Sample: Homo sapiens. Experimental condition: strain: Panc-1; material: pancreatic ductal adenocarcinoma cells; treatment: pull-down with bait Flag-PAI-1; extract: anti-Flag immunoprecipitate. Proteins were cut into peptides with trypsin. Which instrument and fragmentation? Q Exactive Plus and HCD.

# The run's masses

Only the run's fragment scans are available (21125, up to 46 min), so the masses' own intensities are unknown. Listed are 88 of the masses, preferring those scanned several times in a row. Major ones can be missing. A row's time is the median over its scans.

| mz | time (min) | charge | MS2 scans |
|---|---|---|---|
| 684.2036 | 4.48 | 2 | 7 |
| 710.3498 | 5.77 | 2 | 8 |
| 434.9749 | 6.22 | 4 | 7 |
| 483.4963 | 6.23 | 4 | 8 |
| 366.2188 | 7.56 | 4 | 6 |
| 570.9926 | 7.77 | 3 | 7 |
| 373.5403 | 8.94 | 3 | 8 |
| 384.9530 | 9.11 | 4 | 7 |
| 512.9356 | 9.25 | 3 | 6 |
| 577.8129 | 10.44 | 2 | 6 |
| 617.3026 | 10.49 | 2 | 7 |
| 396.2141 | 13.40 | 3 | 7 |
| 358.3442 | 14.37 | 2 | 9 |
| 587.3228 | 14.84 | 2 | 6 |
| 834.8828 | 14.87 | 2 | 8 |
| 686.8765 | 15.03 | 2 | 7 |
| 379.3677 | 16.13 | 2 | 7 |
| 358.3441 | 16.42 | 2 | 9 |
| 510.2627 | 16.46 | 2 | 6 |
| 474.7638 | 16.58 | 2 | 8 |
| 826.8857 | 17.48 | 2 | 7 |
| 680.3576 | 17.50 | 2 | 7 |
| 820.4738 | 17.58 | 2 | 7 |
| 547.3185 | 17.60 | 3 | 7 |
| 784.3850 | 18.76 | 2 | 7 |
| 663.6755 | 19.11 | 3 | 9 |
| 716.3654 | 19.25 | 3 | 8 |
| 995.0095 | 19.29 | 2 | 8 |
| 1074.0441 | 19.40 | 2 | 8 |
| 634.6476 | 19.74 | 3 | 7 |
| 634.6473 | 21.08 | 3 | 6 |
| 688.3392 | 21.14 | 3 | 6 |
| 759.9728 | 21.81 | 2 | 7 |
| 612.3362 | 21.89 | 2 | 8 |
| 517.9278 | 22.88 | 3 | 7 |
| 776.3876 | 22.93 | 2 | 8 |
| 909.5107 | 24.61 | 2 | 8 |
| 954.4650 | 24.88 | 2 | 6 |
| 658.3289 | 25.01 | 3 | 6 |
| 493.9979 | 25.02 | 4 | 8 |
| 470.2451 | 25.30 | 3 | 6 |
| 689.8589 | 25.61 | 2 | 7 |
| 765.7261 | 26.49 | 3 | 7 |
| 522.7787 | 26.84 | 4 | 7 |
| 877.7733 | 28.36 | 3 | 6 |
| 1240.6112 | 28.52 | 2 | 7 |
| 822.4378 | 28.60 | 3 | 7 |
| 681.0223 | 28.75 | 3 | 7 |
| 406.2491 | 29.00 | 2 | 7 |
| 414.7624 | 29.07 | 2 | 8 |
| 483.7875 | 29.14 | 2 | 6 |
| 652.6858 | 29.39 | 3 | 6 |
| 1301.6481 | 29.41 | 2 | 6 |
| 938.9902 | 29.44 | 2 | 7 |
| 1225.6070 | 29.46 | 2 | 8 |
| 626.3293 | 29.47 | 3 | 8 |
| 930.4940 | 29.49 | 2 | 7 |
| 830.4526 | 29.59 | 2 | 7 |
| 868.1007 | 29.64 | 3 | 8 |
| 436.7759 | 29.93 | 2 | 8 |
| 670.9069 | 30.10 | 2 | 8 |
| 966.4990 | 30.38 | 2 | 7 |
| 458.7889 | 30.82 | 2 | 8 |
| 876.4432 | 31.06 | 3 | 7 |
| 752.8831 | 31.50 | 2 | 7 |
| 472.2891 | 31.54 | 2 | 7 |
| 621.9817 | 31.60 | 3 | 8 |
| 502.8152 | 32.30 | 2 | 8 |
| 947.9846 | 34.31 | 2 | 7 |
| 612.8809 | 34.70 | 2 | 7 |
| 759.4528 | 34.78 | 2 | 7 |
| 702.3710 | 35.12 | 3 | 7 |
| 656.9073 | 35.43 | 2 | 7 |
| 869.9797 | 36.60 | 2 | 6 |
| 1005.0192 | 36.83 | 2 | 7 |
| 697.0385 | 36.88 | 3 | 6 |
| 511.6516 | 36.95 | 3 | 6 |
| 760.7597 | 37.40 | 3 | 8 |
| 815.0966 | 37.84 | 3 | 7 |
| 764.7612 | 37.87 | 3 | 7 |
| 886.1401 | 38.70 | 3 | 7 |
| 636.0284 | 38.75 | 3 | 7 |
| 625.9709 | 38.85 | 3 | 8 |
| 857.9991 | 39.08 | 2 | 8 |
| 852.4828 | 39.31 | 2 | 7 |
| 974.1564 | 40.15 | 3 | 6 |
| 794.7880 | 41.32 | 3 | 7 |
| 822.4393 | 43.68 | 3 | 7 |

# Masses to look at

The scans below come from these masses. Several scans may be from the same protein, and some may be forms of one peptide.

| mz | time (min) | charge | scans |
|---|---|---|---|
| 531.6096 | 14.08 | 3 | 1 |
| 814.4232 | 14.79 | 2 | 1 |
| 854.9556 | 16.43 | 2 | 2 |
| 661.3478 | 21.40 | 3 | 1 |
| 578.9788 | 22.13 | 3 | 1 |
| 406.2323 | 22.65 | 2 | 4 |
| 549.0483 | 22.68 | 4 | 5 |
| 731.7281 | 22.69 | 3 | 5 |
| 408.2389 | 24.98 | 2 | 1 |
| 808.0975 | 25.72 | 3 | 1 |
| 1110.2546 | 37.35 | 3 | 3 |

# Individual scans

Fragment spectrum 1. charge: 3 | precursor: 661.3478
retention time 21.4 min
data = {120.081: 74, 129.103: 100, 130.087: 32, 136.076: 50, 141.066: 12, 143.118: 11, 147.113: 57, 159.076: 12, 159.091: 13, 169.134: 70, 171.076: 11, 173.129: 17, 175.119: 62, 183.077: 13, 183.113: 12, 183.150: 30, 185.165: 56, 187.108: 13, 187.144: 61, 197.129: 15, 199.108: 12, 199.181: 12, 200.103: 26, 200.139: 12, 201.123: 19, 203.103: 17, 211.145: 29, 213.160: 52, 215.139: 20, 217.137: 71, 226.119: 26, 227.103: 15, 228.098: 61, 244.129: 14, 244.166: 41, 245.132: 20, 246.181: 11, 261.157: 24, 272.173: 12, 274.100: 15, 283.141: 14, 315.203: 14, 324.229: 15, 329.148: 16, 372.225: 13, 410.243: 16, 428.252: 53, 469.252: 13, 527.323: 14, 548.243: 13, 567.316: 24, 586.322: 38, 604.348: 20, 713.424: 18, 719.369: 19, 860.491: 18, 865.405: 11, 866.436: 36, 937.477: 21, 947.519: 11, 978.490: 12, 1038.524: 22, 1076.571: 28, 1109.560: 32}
What each peak is: y1 = 147.113; y2 = 261.157; y5 = 586.322; b2 = 228.098; b3 = 329.148; y1-H2O = 129.103; y1-NH3 = 130.087; y2-NH3 = 244.129; a2 = 200.103
Matches:
1. [+26.0157]-SNTPILVDGKDVMPEVNK | 40%

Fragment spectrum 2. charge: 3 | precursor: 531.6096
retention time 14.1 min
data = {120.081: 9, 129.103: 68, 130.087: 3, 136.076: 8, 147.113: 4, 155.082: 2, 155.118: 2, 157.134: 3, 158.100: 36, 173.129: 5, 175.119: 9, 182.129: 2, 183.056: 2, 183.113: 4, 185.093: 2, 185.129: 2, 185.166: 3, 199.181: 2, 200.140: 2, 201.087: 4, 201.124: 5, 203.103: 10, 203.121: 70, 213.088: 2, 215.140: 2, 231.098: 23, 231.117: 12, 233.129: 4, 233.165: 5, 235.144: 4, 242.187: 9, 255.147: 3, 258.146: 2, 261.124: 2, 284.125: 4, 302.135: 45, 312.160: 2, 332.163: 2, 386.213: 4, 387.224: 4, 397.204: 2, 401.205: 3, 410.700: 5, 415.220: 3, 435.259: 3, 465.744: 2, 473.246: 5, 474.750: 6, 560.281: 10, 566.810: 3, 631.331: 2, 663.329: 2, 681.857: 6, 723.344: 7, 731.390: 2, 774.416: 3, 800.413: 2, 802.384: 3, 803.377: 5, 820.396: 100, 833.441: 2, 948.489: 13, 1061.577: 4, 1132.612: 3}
What each peak is: y1 = 175.119; y4 = 386.213; y5 = 473.246; y6 = 560.281; y7 = 723.344; y8 = 820.396; y8++ = 410.700; y9 = 948.489; y9++ = 474.750; y10 = 1061.577; y11 = 1132.612; y11++ = 566.810; y12++ = 631.331; y13++ = 681.857; y14++ = 731.390; b2 = 231.117; b3 = 332.163; y2-NH3 = 255.147; y8-H2O = 802.384; y8-NH3 = 803.377; y9-H2O++ = 465.744; a2 = 203.121; GP internal = 155.082; AL-CO internal = 157.134; VT-CO internal = 173.129; VT-H2O internal = 183.113; AL internal = 185.129; EA internal = 201.087; VT internal = 201.124; TE-CO internal = 203.103; TE-H2O internal = 213.088; TE internal = 231.098; PY-CO internal = 233.129; LK internal = 242.187; PY internal = 261.124; TEA-H2O internal = 284.125; TEA internal = 302.135; VTEA internal = 401.205; TEAL internal = 415.220; immonium Y = 136.076
Matches:
1. MVTEALKPYSSGGPR | 99%

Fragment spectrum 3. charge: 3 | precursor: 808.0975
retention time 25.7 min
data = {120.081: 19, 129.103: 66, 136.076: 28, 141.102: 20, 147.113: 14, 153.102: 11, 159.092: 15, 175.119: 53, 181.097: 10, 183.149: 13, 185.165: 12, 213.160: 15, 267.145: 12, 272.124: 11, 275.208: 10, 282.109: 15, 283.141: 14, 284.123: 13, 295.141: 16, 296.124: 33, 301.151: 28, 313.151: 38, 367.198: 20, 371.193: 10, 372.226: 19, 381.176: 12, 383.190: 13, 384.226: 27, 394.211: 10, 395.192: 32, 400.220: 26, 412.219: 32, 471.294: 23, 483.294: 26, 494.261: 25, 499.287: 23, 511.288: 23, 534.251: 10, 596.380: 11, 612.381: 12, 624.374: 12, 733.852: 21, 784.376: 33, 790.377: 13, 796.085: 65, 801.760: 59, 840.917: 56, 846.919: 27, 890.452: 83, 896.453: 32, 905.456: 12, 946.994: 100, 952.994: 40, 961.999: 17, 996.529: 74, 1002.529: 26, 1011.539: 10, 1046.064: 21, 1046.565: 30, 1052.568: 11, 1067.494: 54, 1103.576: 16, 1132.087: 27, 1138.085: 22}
What each peak is: no ion series assigned
Matches: none found

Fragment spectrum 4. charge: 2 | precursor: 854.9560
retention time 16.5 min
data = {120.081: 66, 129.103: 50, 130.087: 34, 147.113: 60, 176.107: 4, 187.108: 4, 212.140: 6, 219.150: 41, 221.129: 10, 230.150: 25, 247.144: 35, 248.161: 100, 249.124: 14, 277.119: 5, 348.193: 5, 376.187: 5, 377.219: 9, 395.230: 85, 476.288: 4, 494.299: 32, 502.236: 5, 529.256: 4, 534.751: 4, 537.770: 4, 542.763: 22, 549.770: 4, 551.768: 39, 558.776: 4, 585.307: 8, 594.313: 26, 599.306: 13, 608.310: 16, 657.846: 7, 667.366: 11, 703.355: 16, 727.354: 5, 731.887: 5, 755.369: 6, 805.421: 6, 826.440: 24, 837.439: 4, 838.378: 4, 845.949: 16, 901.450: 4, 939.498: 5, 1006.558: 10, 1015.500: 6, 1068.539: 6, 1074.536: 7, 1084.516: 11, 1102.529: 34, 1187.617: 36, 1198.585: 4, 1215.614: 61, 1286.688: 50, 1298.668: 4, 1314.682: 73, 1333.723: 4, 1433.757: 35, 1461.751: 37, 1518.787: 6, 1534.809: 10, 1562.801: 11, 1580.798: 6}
What each peak is: y1 = 147.113; y2 = 248.161; y3 = 395.230; y4 = 494.299; y9 = 1006.558; y12 = 1333.723; y12++ = 667.366; y13++ = 731.887; y14++ = 805.421; b2 = 247.144; b3 = 376.187; b6 = 703.355; b8 = 901.450; b9 = 1015.500; b10 = 1102.529; b10++ = 551.768; b11 = 1215.614; b11++ = 608.310; b12 = 1314.682; b12++ = 657.846; b13 = 1461.751; b14 = 1562.801; y1-H2O = 129.103; y1-NH3 = 130.087; y2-H2O = 230.150; y3-H2O = 377.219; y4-H2O = 476.288; b10-H2O = 1084.516; b10-H2O++ = 542.763; b11-NH3 = 1198.585; b11-H2O++ = 599.306; a2 = 219.150; a3 = 348.193; a10 = 1074.536; a11 = 1187.617; a12 = 1286.688; a13 = 1433.757; a14 = 1534.809; precursor-H2O++ = 845.949; FT-CO internal = 221.129; FT internal = 249.124; FE internal = 277.119; immonium F = 120.081
Matches:
1. VFEGNRPTNSIVFTK | 99%

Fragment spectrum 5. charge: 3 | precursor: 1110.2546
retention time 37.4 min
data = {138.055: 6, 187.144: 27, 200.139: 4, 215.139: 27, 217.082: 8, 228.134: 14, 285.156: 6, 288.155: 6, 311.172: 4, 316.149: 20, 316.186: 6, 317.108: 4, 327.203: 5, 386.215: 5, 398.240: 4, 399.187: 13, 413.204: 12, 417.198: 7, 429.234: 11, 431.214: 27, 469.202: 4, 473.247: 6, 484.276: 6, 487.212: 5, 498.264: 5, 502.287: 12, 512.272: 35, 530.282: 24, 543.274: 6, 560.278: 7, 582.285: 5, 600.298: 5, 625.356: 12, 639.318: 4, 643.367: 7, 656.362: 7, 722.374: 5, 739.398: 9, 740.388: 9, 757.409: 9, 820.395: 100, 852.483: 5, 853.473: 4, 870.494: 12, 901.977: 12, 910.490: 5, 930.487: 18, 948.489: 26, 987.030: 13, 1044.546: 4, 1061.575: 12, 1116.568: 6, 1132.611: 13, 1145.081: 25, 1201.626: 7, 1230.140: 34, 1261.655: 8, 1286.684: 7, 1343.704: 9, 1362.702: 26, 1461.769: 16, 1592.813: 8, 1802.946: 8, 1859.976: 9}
Against scan 2, this peptide measures about 1735.93 Da heavier. Recurring here: scan 2's y4, y5, y6, y8, y9, y10 and y11.
What each peak is: y4 = 386.215; y5 = 473.247; y6 = 560.278; y8 = 820.395; y9 = 948.489; y10 = 1061.575; y11 = 1132.611; y12 = 1261.655; y13 = 1362.702; y14 = 1461.769; y15 = 1592.813; y17 = 1802.946; y17++ = 901.977; y18 = 1859.976; y18++ = 930.487; y19++ = 987.030; y20++ = 1044.546; y22++ = 1116.568; y23++ = 1145.081; y24++ = 1201.626; y25++ = 1230.140; y26++ = 1286.684; y27++ = 1343.704; b2 = 215.139; b3 = 316.186; b4 = 431.214; b5 = 530.282; b6 = 643.367; b7 = 757.409; b8 = 870.494; b4-H2O = 413.204; b5-H2O = 512.272; b6-H2O = 625.356; b7-H2O = 739.398; b7-NH3 = 740.388; b8-H2O = 852.483; b8-NH3 = 853.473; b9-NH3 = 910.490; a2 = 187.144; a5 = 502.287; IN-CO internal = 200.139; TD internal = 217.082; IN internal = 228.134; NIG internal = 285.156; TDV internal = 316.149; GGSD internal = 317.108; VIN internal = 327.203; INIG internal = 398.240; ITDV internal = 429.234
Matches:
1. TITDVINIGIGGSDLGPLMVTEALKPYSSGGPR | 99%

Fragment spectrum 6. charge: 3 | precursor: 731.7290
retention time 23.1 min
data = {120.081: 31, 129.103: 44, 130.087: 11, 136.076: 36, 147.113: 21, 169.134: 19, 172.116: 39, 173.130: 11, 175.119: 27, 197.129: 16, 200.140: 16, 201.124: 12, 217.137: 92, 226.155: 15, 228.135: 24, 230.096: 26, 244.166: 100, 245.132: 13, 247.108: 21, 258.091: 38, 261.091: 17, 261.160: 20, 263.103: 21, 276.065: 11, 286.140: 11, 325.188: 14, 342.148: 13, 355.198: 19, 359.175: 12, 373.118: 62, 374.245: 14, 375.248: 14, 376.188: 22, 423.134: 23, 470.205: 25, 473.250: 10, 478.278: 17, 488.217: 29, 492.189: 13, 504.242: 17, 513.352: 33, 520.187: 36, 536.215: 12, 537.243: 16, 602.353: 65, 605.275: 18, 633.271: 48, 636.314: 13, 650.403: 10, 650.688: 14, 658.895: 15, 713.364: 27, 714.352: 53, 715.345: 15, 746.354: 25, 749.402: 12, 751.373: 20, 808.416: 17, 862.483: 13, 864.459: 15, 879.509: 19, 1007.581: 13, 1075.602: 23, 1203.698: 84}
What each peak is: y1 = 147.113; y4 = 513.352; y8 = 1007.581; y10 = 1203.698; y10++ = 602.353; y11++ = 658.895; b2 = 245.132; y1-H2O = 129.103; y1-NH3 = 130.087; y3-NH3++ = 200.140; y7-NH3 = 862.483; a2 = 217.137; PVQ internal = 325.188; PC[+57.0215]D internal = 373.118; FLI internal = 374.245; DFL internal = 376.188; C[+57.0215]DF internal = 423.134; PC[+57.0215]DF internal = 520.187; C[+57.0215]DFL internal = 536.215; PC[+57.0215]DFL internal = 633.271; PC[+57.0215]DFLI internal = 746.354; immonium F = 120.081
Matches:
1. MIPC[+57.0215]DFLIPVQTQHPIRK | 90%

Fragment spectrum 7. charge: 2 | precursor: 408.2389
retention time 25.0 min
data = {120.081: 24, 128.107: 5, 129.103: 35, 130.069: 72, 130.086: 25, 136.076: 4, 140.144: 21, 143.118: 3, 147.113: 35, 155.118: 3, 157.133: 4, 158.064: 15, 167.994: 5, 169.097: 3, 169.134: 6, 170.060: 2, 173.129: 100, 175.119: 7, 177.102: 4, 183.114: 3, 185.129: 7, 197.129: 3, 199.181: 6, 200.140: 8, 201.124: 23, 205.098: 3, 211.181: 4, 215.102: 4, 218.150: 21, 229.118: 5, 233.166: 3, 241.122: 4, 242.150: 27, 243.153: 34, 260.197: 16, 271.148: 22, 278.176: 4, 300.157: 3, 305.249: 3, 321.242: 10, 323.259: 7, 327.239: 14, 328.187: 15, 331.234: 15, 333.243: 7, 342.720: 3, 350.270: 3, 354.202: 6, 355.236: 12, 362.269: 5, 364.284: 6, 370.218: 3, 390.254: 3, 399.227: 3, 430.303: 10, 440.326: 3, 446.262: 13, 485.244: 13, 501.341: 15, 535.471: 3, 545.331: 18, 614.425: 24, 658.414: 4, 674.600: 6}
What each peak is: y1 = 147.113; y2 = 218.150; y3 = 331.234; y4 = 446.262; y5 = 545.331; y6 = 658.414; b1 = 158.064; b2 = 271.148; b3 = 370.218; b4 = 485.244; y1-H2O = 129.103; y1-NH3 = 130.086; y2-H2O = 200.140; y2-NH3 = 201.124; a1 = 130.069; a2 = 243.153; DLA internal = 300.157; LVD internal = 328.187; VDLA internal = 399.227
Matches:
1. [+26.0157]-MLVDLAK | 90%

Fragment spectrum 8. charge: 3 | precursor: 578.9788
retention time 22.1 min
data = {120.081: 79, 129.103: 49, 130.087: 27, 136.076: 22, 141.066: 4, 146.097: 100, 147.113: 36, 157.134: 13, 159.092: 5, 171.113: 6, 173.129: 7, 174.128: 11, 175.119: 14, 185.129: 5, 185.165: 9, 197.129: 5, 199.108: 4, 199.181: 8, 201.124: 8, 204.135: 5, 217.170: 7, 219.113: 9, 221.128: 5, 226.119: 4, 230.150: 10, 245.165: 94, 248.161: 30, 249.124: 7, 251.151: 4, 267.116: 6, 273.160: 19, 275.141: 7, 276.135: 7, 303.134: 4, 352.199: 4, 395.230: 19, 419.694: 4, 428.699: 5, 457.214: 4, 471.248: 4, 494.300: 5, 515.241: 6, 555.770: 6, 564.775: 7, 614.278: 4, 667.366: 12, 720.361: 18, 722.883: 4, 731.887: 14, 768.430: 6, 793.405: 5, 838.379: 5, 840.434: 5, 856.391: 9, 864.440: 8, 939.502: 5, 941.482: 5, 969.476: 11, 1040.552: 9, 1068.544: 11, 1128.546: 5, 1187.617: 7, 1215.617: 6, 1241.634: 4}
Relative to scan 4, this peptide measures about 26.02 Da heavier. The peaks in common include scan 4's y1, y2, y3, y4, y12++ and y13++. Shifted by that mass, divided by the ion's charge: that scan's b2 to 273.160, b10 to 1128.546, b10++ to 564.775, b11 to 1241.634.
What each peak is: y1 = 147.113; y2 = 248.161; y3 = 395.230; y4 = 494.300; y12++ = 667.366; y13++ = 731.887; b2 = 273.160; b10 = 1128.546; b10++ = 564.775; b11 = 1241.634; y1-H2O = 129.103; y1-NH3 = 130.087; y2-H2O = 230.150; y13-H2O++ = 722.883; b10-H2O++ = 555.770; a2 = 245.165; PT-CO internal = 171.113; SI-CO internal = 173.129; PT internal = 199.108; SI internal = 201.124; FT-CO internal = 221.128; FT internal = 249.124; EGNR internal = 457.214; immonium F = 120.081
Matches:
1. [+26.0157]-VFEGNRPTNSIVFTK | 80%

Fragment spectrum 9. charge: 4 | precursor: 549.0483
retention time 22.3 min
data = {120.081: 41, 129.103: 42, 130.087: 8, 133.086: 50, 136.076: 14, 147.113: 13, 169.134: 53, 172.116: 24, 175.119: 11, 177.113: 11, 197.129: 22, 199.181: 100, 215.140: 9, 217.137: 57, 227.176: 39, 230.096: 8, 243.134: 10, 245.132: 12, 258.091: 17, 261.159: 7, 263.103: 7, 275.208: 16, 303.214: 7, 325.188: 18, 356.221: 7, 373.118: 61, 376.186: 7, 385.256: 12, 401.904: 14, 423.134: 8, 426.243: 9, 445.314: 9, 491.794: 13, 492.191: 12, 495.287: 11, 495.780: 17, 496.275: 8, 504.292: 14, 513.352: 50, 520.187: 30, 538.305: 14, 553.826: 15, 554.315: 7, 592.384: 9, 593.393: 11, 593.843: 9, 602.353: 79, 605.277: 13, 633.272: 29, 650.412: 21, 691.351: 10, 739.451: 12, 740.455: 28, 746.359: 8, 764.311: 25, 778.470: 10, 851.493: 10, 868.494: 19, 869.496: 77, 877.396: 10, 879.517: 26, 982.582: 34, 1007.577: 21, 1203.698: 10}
The same neutral mass as scan 6, at another charge. The peaks in common include that scan's b2, y1, y4, y8, y10 and y10++.
What each peak is: y1 = 147.113; y2 = 303.214; y4 = 513.352; y5 = 650.412; y6 = 778.470; y7 = 879.517; y8 = 1007.577; y8++ = 504.292; y9++ = 553.826; y10 = 1203.698; y10++ = 602.353; y10+++ = 401.904; b2 = 245.132; b6 = 764.311; b7 = 877.396; y1-H2O = 129.103; y1-NH3 = 130.087; y8-H2O++ = 495.287; y8-NH3++ = 495.780; y10-NH3++ = 593.843; a2 = 217.137; PVQ internal = 325.188; PC[+57.0215]D internal = 373.118; DFL internal = 376.186; C[+57.0215]DF internal = 423.134; PC[+57.0215]DF internal = 520.187; PC[+57.0215]DFL internal = 633.272; PVQTQH internal = 691.351; PC[+57.0215]DFLI internal = 746.359; immonium F = 120.081
Matches:
1. MIPC[+57.0215]DFLIPVQTQHPIRK | 99%

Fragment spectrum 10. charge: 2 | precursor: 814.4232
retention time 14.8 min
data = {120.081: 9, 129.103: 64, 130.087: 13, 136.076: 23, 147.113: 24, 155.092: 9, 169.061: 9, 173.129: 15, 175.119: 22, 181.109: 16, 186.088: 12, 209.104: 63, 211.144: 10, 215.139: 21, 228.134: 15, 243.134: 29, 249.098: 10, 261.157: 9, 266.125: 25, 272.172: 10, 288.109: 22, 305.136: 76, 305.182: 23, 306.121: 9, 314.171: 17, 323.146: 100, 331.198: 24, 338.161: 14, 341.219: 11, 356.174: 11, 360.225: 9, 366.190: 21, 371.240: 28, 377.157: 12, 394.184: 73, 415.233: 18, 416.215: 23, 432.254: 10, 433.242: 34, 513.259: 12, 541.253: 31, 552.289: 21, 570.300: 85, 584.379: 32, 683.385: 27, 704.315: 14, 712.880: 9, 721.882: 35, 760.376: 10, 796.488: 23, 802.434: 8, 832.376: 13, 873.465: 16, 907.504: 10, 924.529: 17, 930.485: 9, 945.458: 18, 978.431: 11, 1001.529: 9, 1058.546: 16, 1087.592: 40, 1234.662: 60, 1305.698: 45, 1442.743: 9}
What each peak is: y1 = 147.113; y3 = 305.182; y4 = 433.242; y5 = 570.300; y6 = 683.385; y8 = 924.529; y9 = 1087.592; y10 = 1234.662; y11 = 1305.698; y12++ = 721.882; b2 = 186.088; b3 = 323.146; b4 = 394.184; b5 = 541.253; b6 = 704.315; b7 = 832.376; b8 = 945.458; b9 = 1058.546; y1-H2O = 129.103; y1-NH3 = 130.087; y4-H2O = 415.233; y4-NH3 = 416.215; y5-H2O = 552.289; y8-NH3 = 907.504; y12-H2O++ = 712.880; b2-NH3 = 169.061; b3-H2O = 305.136; b3-NH3 = 306.121; b4-NH3 = 377.157; a4 = 366.190; a5 = 513.259; HA-CO internal = 181.109; HA internal = 209.104; QH internal = 266.125; HAF internal = 356.174; immonium F = 120.081; immonium Y = 136.076
Matches:
1. GQHAFYQLIHQGTK | 99%

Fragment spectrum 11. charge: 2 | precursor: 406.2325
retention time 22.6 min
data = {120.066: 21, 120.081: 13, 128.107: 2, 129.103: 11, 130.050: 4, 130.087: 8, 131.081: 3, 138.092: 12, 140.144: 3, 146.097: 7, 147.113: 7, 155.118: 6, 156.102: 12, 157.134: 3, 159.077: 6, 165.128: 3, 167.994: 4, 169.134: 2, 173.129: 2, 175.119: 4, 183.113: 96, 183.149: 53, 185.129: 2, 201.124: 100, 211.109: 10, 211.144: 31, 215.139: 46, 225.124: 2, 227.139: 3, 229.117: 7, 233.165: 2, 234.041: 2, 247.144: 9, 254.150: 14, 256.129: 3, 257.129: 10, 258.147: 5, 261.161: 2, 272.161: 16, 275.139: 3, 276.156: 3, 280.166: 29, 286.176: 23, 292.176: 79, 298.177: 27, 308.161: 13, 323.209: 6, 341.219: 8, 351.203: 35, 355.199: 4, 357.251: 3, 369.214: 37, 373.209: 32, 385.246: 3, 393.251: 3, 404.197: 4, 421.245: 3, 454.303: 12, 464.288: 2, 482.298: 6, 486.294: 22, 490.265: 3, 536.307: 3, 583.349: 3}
What each peak is: y1 = 147.113; y2 = 276.156; y3 = 373.209; y4 = 486.294; b5 = 536.307; y1-H2O = 129.103; y1-NH3 = 130.087; y2-H2O = 258.147; y3-H2O = 355.199; b3-H2O = 308.161; b4-H2O = 421.245; a2 = 169.134; a3 = 298.177
Matches:
1. VPELPEK | 35%
2. PEVLPEK | 20%
3. VEPLPEK | 20%
4. LDLPPEK | 15%

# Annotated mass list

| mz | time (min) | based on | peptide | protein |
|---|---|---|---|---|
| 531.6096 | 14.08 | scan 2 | MVTEALKPYSSGGPR | GPI |
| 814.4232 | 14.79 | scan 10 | GQHAFYQLIHQGTK | GPI |
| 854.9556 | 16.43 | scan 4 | VFEGNRPTNSIVFTK | GPI |
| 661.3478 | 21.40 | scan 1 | [+26.0157]-SNTPILVDGKDVMPEVNK (only a guess) | GPI, if the peptide is right |
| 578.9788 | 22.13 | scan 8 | [+26.0157]-VFEGNRPTNSIVFTK (uncertain) | GPI, if the peptide is right |
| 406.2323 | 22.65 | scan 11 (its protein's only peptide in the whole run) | VPELPEK (only a guess) | TTN (or a close relative), if the peptide is right (rests on one peptide) |
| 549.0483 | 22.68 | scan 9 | MIPC[+57.0215]DFLIPVQTQHPIRK | GPI |
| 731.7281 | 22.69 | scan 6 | MIPC[+57.0215]DFLIPVQTQHPIRK | GPI |
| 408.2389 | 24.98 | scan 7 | [+26.0157]-MLVDLAK | GPI |
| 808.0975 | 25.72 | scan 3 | no label | - |
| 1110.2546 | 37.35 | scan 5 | TITDVINIGIGGSDLGPLMVTEALKPYSSGGPR | GPI |

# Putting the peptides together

- Scans 2, 4, 5, 6, 7, 9 and 10: 6 peptides of Glucose-6-phosphate isomerase (GPI, P06744). These scans cover residues 67-73, 148-180, 387-418 and 467-481 of its 558 residues. Scans 1 and 8 may belong here too.